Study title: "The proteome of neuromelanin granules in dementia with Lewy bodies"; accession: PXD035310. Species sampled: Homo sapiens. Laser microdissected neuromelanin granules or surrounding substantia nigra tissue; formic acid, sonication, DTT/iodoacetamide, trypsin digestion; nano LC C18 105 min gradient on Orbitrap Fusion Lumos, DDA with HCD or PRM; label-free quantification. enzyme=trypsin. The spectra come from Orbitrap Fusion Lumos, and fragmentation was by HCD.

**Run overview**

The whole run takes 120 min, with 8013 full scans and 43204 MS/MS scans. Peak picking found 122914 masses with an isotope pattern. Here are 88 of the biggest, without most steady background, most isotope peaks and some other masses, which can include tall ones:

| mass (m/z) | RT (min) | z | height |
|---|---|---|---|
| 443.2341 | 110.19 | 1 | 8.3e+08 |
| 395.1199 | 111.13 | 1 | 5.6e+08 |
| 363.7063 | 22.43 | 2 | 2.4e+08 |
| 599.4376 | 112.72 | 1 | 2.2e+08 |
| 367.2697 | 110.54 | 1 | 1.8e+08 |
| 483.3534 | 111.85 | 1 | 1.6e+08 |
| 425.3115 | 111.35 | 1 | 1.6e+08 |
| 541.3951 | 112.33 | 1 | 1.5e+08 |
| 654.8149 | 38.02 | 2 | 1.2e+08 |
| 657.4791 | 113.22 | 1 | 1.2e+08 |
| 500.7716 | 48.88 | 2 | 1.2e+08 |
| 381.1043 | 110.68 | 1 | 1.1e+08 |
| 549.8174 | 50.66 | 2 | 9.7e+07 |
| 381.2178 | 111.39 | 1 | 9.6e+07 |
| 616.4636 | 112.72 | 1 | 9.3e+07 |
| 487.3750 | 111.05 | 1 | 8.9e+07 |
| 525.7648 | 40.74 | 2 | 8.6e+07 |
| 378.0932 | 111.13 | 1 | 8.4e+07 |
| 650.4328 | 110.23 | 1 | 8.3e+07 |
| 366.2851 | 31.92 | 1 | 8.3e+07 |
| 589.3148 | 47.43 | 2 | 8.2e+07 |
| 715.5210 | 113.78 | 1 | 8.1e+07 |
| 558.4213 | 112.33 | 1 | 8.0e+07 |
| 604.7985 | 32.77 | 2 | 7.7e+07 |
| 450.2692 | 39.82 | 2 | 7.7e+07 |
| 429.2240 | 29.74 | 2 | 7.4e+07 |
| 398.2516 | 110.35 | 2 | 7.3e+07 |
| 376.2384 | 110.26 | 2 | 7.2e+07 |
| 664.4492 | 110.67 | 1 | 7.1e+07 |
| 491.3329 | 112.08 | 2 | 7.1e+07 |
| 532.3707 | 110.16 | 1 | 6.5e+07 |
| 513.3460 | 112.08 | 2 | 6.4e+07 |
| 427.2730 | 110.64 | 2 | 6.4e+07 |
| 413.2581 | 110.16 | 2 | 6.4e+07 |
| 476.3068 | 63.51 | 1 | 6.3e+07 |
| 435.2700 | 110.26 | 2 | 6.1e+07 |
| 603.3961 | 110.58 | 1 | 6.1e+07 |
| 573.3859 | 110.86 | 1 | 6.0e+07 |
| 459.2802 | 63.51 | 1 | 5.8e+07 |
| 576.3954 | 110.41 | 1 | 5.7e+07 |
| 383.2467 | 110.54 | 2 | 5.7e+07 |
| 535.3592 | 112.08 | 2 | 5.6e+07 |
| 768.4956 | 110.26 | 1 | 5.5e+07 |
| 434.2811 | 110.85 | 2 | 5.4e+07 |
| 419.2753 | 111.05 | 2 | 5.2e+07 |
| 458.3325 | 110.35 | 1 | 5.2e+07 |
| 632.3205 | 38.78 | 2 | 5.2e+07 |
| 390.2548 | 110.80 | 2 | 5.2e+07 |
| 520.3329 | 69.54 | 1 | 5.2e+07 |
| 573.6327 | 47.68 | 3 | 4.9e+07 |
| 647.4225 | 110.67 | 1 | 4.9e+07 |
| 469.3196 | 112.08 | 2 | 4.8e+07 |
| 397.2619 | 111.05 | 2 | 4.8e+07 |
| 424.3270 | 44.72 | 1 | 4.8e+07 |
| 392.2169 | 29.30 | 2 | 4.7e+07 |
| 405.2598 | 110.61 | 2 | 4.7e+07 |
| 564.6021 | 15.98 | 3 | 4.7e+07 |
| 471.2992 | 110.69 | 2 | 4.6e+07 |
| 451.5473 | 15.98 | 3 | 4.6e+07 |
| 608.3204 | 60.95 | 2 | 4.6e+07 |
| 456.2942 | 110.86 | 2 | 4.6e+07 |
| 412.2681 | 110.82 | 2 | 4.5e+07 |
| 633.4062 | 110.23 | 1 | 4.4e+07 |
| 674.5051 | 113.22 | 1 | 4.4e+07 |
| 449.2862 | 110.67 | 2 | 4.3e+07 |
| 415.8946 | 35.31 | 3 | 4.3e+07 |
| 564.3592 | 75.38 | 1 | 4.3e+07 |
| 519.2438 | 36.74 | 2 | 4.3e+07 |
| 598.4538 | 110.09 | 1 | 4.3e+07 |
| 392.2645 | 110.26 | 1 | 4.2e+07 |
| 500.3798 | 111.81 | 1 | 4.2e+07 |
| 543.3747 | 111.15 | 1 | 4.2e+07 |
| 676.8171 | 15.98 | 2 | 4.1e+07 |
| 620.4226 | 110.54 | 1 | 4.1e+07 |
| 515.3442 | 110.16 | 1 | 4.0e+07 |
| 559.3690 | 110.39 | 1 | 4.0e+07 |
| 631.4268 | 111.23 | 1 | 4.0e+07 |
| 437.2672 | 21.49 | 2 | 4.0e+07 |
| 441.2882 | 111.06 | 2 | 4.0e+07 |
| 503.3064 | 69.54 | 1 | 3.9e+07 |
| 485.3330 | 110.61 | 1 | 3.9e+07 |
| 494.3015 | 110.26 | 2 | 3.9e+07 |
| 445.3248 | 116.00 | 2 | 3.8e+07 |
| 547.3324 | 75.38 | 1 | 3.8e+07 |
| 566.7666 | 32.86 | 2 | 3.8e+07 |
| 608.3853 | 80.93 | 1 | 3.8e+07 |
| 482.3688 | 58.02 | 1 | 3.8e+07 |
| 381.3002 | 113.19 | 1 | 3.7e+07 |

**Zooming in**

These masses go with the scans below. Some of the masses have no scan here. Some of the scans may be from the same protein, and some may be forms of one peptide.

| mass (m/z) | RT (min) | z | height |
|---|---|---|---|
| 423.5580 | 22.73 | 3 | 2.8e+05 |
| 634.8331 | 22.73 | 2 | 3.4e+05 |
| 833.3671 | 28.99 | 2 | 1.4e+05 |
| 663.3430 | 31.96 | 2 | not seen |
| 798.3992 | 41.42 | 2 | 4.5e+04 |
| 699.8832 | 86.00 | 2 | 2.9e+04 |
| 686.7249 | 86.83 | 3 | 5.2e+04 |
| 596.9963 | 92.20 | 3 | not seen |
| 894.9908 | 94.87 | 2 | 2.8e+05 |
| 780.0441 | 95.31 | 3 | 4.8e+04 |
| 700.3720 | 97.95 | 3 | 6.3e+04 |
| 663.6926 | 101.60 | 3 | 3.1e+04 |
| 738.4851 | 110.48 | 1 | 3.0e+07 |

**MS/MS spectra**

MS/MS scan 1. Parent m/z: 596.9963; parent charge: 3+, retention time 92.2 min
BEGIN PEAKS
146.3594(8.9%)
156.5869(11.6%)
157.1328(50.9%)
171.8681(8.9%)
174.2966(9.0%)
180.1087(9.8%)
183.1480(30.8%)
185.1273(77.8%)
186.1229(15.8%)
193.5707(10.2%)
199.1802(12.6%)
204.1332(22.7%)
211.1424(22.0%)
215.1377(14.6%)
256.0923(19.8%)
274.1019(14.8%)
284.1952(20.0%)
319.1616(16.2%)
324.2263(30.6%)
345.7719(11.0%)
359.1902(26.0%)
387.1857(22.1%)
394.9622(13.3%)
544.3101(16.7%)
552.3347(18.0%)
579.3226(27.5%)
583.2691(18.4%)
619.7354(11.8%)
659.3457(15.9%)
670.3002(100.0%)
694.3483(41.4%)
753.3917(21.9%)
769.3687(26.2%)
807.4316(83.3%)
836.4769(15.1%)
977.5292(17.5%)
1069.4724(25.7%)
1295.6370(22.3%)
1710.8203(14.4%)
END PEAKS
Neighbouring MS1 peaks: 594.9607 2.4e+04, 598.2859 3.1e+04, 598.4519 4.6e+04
Fragment assignments: 204.1332 y1 +K(+57.02); 319.1616 y2 +D; 583.2691 y4 +TY; 670.3002 y5 +S; 769.3687 y6 +V; 1069.4724 y9 +DAN; 1295.6370 y11 +LL; 753.3917 y13²⁺ +PI; 185.1273 b2 +AI; 284.1952 b3 +V; 186.1229 y1-H2O; 157.1328 a2; 183.1480 int PI-CO; 211.1424 int PI; 324.2263 int PIL; 552.3347 int PILLD
Sequences that fit:
- AIVPILLDANVSTYDK(+57.02), 0.70
- other, 0.30

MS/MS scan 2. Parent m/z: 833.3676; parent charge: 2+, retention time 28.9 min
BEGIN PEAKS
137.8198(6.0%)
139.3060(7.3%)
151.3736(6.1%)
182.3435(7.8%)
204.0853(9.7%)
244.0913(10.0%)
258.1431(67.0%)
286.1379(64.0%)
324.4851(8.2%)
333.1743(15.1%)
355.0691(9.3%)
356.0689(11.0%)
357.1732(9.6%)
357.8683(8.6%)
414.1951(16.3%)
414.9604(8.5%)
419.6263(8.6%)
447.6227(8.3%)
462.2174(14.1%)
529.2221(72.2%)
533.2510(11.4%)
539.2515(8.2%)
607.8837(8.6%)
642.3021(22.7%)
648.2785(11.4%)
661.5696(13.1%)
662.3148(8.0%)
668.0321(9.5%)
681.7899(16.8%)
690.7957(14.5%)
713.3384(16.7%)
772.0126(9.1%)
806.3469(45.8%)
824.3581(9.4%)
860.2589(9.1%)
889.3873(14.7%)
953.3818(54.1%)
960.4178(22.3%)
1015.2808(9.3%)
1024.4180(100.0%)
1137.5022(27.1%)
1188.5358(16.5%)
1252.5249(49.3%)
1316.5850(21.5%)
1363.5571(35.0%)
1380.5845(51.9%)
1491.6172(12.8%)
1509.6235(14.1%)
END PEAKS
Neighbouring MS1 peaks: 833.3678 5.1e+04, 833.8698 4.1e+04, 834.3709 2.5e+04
Fragment assignments: 333.1743 y3 +GEK; 462.2174 y4 +E; 533.2510 y5 +A; 648.2785 y6 +D; 806.3469 y8 +GT; 953.3818 y9 +M(+15.99); 1024.4180 y10 +A; 1137.5022 y11 +L; 1252.5249 y12 +D; 1380.5845 y13 +Q; 690.7957 y13²⁺; 1509.6235 y14 +E; 286.1379 b2 +(+57.02)-VE; 414.1951 b3 +Q; 529.2221 b4 +D; 642.3021 b5 +L; 713.3384 b6 +A; 889.3873 y9-CH4SO; 960.4178 y10-CH4SO; 1188.5358 y12-CH4SO; 1316.5850 y13-CH4SO; 1363.5571 y13-NH3; 681.7899 y13-H2O²⁺; 1491.6172 y14-H2O; 258.1431 a2; 824.3581 p-H2O²⁺; 244.0913 int QD; 357.1732 int QDL
Sequences that fit:
- (+57.02)-VEQDLAM(+15.99)GTDAEGEK, 0.75
- other, 0.25

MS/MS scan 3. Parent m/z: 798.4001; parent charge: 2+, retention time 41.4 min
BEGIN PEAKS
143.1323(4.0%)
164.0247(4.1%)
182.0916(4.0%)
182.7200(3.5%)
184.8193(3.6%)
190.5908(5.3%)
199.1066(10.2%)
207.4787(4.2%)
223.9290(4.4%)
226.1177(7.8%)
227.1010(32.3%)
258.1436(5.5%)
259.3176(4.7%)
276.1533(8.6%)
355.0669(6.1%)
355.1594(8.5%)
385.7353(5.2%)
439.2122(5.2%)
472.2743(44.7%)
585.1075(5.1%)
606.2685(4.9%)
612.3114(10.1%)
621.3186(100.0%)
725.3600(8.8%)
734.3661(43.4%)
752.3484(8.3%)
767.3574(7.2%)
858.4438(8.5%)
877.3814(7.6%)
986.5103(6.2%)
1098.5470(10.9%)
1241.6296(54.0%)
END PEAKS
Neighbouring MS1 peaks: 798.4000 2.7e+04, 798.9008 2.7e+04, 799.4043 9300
Fragment assignments: 276.1533 y2 +EK; 472.2743 y4 +PV; 986.5103 y9; 1241.6296 y12 +PGT; 621.3186 y12²⁺; 734.3661 y14²⁺ +PE; 226.1177 b3 +GAP; 355.1594 b4 +E; 258.1436 y2-H2O; 612.3114 y12-H2O²⁺; 725.3600 y14-H2O²⁺; 199.1066 int PE-CO; 227.1010 int PE
Sequences that fit:
- GAPEPGTQDASIPVEK, 0.90

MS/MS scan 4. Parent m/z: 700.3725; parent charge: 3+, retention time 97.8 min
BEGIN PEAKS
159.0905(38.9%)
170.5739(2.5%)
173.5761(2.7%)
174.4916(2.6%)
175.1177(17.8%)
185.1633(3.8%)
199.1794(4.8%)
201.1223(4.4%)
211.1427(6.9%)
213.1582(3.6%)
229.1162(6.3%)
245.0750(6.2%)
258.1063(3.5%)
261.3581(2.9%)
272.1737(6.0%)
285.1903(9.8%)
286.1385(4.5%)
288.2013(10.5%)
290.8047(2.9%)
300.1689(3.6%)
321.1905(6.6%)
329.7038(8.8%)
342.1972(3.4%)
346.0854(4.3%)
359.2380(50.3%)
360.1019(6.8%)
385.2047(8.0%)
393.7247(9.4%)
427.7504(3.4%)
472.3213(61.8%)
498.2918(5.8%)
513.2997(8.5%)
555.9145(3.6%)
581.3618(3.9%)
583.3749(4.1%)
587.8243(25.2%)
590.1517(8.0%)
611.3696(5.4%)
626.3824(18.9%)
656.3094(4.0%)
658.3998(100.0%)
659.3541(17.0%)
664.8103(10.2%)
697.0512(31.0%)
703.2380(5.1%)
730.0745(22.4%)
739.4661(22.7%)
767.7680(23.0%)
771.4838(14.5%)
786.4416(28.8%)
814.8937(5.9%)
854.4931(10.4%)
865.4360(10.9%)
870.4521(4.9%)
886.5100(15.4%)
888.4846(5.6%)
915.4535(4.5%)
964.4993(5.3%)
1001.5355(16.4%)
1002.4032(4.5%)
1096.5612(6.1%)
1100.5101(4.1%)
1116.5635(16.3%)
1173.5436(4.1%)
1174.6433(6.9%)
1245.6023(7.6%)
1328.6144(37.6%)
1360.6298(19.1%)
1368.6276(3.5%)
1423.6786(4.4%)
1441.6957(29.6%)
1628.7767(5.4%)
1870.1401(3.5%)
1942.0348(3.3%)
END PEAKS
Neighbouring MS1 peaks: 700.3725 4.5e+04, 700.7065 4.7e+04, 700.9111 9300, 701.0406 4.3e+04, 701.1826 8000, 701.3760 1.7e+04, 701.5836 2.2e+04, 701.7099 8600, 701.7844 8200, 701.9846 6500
Fragment assignments: 175.1177 y1 +R; 288.2013 y2 +L; 359.2380 y3 +A; 472.3213 y4 +I; 658.3998 y5 +W; 329.7038 y5²⁺; 771.4838 y6 +L; 886.5100 y7 +D; 1001.5355 y8 +D; 1116.5635 y9 +D; 1245.6023 y10 +E; 1360.6298 y11 +D; 285.1903 b2 +(+57.02)-VK; 513.2997 b4 +EV; 626.3824 b5 +L; 739.4661 b6 +L; 854.4931 b7 +D; 427.7504 b7²⁺; 1328.6144 b11; 664.8103 b11²⁺; 1441.6957 b12 +L; 321.1905 y5-NH3²⁺; 1423.6786 b12-H2O; 185.1633 int VL-CO; 201.1223 int EV-CO; 213.1582 int VL; 229.1162 int EV; 245.0750 int DE; 272.1737 int LW-CO; 300.1689 int LW; 346.0854 int DDD; 360.1019 int DED; 159.0905 imm. W
Sequences that fit:
- (+57.02)-VKEVLLDEDDDLWIALR, 0.55
- VK(+57.02)EVLLDEDDDLWIALR, 0.10
- other, 0.35

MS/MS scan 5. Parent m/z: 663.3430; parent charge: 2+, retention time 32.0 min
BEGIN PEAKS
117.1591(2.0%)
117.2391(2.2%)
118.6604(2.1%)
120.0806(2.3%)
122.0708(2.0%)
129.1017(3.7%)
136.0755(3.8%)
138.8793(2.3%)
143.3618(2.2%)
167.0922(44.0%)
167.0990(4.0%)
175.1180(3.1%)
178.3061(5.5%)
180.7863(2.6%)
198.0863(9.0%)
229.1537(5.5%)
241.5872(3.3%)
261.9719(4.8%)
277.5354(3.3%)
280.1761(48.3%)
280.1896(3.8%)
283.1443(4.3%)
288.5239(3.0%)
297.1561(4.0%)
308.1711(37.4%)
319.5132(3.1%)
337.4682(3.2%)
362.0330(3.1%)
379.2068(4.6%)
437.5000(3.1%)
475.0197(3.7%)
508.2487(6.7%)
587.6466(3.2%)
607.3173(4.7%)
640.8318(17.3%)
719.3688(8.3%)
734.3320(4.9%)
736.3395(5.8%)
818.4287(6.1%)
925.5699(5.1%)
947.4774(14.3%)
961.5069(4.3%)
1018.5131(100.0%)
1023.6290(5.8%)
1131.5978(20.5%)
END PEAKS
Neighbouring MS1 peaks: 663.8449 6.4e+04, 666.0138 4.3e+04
Fragment assignments: 175.1180 y1 +R; 719.3688 y6; 818.4287 y7 +V; 947.4774 y8 +E; 1018.5131 y9 +A; 1131.5978 y10 +I; 308.1711 b2 +(+57.02)-HI; 379.2068 b3 +A; 508.2487 b4 +E; 607.3173 b5 +V; 167.0922 a1; 280.1761 a2
Sequences that fit:
- (+57.02)-HIAEVSQEVTR, 0.45
- H(+57.02)IAEVSQEVTR, 0.40

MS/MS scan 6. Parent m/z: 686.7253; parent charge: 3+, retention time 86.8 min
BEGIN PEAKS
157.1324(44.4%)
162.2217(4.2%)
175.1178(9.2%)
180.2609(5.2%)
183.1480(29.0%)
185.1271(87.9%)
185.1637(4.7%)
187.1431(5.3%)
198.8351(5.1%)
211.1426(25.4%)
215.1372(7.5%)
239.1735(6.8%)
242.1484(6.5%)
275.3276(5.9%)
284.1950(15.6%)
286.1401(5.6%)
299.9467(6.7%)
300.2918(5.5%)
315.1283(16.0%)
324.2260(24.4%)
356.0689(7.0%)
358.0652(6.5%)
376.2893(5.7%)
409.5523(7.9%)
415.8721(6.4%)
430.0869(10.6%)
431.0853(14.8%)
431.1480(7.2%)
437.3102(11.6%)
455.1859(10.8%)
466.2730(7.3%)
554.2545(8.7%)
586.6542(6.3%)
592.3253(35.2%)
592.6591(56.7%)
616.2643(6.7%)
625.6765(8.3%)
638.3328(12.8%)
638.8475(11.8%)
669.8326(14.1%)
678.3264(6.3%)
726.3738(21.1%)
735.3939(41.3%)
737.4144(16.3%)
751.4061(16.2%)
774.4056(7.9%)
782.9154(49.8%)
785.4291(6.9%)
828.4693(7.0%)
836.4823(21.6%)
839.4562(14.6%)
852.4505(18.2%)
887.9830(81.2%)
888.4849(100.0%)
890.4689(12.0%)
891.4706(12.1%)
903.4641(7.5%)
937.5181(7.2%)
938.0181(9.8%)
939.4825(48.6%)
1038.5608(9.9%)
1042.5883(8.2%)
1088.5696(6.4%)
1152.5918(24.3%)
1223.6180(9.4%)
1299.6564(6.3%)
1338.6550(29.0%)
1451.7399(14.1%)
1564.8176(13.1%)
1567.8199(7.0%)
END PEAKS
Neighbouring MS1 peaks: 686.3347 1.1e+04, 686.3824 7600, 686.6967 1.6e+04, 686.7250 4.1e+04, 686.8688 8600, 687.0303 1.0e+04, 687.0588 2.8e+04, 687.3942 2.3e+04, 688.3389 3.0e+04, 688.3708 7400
Fragment assignments: 175.1178 y1 +R; 751.4061 y5; 852.4505 y6 +T; 939.4825 y7 +S; 1038.5608 y8 +V; 1152.5918 y9 +N; 1338.6550 y11 +DA; 669.8326 y11²⁺; 1451.7399 y12 +L; 726.3738 y12²⁺; 1564.8176 y13 +L; 782.9154 y13²⁺; 839.4562 y14²⁺ +I; 887.9830 y15²⁺ +P; 592.3253 y15³⁺; 937.5181 y16²⁺ +V; 185.1271 b2 +AI; 284.1950 b3 +V; 774.4056 y13-NH3²⁺; 1567.8199 b15-H2O; 157.1324 a2; 183.1480 int PI-CO; 211.1426 int PI; 324.2260 int PIL; 437.3102 int PILL; 592.6591 y15³⁺ isotope; 888.4849 y15²⁺ isotope; 938.0181 y16²⁺ isotope
Sequences that fit:
- AIVPILLDANVSTYDK(+57.02)IR, 0.40
- AIVPILLDANVSTYD(+57.02)KIR, 0.35
- other, 0.25

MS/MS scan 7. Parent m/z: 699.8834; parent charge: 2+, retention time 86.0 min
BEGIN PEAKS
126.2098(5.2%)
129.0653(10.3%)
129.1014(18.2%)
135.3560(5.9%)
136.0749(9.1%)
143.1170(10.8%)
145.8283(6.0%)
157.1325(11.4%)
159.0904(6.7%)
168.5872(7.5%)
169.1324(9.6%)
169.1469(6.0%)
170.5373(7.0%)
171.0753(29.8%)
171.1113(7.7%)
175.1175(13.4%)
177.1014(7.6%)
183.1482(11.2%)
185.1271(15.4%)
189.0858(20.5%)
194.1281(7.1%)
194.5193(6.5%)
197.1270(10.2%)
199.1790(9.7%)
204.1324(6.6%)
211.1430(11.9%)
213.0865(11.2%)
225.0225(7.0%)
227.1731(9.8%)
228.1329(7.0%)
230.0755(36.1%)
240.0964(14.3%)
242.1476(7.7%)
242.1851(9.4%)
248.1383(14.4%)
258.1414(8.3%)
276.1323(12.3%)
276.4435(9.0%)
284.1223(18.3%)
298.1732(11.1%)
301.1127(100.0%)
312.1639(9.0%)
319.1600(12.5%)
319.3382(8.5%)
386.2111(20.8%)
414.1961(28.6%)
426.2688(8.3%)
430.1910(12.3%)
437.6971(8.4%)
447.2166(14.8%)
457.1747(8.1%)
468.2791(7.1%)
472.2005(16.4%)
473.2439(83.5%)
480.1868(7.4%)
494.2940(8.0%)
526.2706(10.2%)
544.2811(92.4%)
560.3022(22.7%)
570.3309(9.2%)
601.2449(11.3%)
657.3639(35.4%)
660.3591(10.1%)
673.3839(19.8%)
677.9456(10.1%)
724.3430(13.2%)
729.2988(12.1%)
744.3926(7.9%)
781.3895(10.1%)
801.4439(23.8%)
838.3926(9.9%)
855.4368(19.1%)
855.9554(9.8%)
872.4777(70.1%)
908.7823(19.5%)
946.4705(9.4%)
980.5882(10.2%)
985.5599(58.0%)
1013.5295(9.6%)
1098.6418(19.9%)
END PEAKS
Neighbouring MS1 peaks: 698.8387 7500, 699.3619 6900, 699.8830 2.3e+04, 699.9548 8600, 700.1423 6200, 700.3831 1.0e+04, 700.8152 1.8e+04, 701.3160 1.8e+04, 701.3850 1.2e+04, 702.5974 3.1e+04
Fragment assignments: 319.1600 y2 +D(+57.02)K; 447.2166 y3 +Q; 560.3022 y4 +I; 673.3839 y5 +L; 801.4439 y6 +Q; 872.4777 y7 +A; 985.5599 y8 +L; 1098.6418 y9 +L; 230.0755 b2 +DN; 301.1127 b3 +A; 414.1961 b4 +L; 129.1014 y1-H2O; 430.1910 y3-NH3; 426.2688 int LLAQ
Sequences that fit:
- DNALLAQLIQD(+57.02)K, 0.65
- DNALLAQLIQDK(+57.02), 0.05
- other, 0.30

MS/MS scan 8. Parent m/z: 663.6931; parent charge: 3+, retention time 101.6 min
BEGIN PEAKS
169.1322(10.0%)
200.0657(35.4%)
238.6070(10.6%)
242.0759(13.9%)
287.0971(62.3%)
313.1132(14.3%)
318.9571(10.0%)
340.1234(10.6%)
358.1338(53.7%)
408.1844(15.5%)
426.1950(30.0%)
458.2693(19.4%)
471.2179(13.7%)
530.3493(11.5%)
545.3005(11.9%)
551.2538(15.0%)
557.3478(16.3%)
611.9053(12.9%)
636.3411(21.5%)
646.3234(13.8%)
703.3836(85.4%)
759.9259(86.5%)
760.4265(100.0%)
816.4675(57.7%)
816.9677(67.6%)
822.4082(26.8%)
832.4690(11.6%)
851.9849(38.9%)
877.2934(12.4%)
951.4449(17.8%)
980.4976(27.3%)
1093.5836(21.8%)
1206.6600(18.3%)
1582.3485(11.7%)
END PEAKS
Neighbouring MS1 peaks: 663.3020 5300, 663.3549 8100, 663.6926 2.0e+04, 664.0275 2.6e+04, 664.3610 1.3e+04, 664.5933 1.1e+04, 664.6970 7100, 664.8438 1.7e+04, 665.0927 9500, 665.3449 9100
Fragment assignments: 980.4976 y8; 1093.5836 y9 +I; 1206.6600 y10 +L; 703.3836 y12²⁺ +AQ; 759.9259 y13²⁺ +L; 816.4675 y14²⁺ +L; 851.9849 y15²⁺ +A; 287.0971 b2 +(+57.02)-DN; 358.1338 b3 +A; 471.2179 b4 +L; 340.1234 b3-H2O; 760.4265 y13²⁺ isotope; 816.9677 y14²⁺ isotope
Sequences that fit:
- (+57.02)-DNALLAQLIQDKLDAYK, 0.20
- D(+57.02)NALLAQLIQDKLDAYK, 0.15
- other, 0.65

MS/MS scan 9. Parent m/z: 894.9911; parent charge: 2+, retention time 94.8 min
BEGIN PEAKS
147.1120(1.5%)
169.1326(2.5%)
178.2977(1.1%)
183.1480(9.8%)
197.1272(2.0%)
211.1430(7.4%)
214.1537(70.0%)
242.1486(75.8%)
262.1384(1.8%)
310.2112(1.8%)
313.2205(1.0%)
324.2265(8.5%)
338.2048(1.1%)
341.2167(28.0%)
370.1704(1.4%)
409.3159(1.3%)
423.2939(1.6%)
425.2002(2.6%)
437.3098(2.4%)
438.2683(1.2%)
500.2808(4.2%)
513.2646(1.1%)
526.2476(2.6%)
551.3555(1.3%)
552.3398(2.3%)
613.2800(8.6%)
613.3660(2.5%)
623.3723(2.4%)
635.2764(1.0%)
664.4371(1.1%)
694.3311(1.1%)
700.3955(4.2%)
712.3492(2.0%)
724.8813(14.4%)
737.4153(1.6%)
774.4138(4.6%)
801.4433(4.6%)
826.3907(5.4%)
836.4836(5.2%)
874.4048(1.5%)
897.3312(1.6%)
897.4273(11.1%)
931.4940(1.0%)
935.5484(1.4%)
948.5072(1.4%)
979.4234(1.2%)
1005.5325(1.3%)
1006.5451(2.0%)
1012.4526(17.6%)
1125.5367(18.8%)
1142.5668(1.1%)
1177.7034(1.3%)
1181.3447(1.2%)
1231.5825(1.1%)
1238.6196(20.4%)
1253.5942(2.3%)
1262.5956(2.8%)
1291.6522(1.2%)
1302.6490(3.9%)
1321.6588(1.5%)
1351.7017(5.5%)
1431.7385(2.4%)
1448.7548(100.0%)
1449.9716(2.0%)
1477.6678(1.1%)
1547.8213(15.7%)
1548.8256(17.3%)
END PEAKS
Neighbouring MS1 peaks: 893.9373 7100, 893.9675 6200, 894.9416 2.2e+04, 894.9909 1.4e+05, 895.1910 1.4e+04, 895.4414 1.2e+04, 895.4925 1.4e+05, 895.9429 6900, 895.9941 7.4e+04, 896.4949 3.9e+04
Fragment assignments: 147.1120 y1 +K; 262.1384 y2 +D; 425.2002 y3 +Y; 526.2476 y4 +T; 613.2800 y5 +S; 712.3492 y6 +V; 826.3907 y7 +N; 897.4273 y8 +A; 1012.4526 y9 +D; 1125.5367 y10 +L; 1238.6196 y11 +L; 1351.7017 y12 +I; 1448.7548 y13 +P; 724.8813 y13²⁺; 1547.8213 y14 +V; 774.4138 y14²⁺; 242.1486 b2 +(+57.02)-AI; 341.2167 b3 +V; 438.2683 b4 +P; 551.3555 b5 +I; 664.4371 b6 +L; 694.3311 y6-H2O; 1431.7385 y13-NH3; 214.1537 a2; 313.2205 a3; 169.1326 int VP-CO; 183.1480 int PI-CO; 197.1272 int VP; 211.1430 int PI; 310.2112 int IVP; 324.2265 int PIL; 423.2939 int IVPI; 437.3098 int PILL; 552.3398 int PILLD; 623.3723 int PILLDA; 1548.8256 y14 isotope
Sequences that fit:
- (+57.02)-AIVPILLDANVSTYDK, 0.70
- other, 0.30

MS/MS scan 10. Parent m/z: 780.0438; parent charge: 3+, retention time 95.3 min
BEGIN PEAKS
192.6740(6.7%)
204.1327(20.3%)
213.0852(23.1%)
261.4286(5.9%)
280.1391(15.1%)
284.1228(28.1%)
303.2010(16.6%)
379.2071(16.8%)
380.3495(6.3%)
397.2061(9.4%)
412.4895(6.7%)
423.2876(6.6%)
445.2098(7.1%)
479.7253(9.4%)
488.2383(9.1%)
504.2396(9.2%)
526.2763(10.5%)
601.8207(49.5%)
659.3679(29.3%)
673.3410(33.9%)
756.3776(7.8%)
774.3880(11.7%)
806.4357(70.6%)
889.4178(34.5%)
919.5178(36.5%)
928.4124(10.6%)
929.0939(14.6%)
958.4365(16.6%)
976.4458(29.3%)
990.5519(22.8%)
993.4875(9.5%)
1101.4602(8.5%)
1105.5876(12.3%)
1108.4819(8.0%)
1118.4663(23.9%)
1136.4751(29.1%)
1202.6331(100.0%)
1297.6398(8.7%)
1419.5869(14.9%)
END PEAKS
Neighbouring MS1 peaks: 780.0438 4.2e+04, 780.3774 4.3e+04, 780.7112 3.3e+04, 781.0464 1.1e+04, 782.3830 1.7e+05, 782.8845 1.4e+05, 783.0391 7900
Fragment assignments: none made
Sequences that fit: no peptide assigned

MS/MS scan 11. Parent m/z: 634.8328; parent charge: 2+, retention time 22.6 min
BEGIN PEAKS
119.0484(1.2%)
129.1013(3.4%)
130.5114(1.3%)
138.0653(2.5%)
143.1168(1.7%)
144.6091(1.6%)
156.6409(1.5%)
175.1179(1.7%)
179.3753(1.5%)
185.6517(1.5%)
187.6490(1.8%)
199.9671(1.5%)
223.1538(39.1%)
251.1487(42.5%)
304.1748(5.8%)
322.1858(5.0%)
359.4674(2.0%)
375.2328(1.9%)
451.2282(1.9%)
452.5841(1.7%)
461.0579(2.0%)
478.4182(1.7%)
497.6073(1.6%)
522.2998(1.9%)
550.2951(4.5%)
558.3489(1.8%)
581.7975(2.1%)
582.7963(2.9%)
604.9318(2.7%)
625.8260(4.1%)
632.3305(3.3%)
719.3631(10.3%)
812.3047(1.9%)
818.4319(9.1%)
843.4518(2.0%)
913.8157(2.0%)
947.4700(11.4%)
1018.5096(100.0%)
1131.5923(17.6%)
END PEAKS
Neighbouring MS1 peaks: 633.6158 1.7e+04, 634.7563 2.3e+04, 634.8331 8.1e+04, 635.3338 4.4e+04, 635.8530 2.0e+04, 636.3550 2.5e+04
Fragment assignments: 175.1179 y1 +R; 375.2328 y3 +VT; 632.3305 y5 +QE; 719.3631 y6 +S; 818.4319 y7 +V; 947.4700 y8 +E; 1018.5096 y9 +A; 1131.5923 y10 +I; 251.1487 b2 +HI; 322.1858 b3 +A; 451.2282 b4 +E; 550.2951 b5 +V; 304.1748 b3-H2O; 223.1538 a2; 522.2998 a5; 625.8260 p-H2O²⁺
Sequences that fit:
- HIAEVSQEVTR, 0.99

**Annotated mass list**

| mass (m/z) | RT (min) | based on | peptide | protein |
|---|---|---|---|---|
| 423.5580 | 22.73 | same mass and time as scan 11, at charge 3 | HIAEVSQEVTR | STXBP1 |
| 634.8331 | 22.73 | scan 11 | HIAEVSQEVTR | STXBP1 |
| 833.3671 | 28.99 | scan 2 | (+57.02)-VEQDLAM(+15.99)GTDAEGEK (uncertain) | STXBP1, if the peptide is right |
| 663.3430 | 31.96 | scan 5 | (+57.02)-HIAEVSQEVTR (site uncertain) | STXBP1 |
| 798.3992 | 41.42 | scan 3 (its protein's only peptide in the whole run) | GAPEPGTQDASIPVEK | SIRT5 (rests on one peptide) |
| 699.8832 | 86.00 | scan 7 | DNALLAQLIQD(+57.02)K (uncertain) | STXBP1, if the peptide is right |
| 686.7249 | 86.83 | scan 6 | AIVPILLDANVSTYDK(+57.02)IR (only a guess) | STXBP1, if the peptide is right |
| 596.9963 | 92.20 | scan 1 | AIVPILLDANVSTYDK(+57.02) (uncertain) | STXBP1, if the peptide is right |
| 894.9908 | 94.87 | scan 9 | (+57.02)-AIVPILLDANVSTYDK (uncertain) | STXBP1, if the peptide is right |
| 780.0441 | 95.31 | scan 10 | unknown | - |
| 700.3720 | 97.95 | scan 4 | (+57.02)-VKEVLLDEDDDLWIALR (uncertain) | STXBP1, if the peptide is right |
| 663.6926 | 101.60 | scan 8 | (+57.02)-DNALLAQLIQDKLDAYK (only a guess) | STXBP1, if the peptide is right |
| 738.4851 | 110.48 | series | probably a PEG-type polymer or detergent, in a series 44.026 Da apart in neutral mass | - |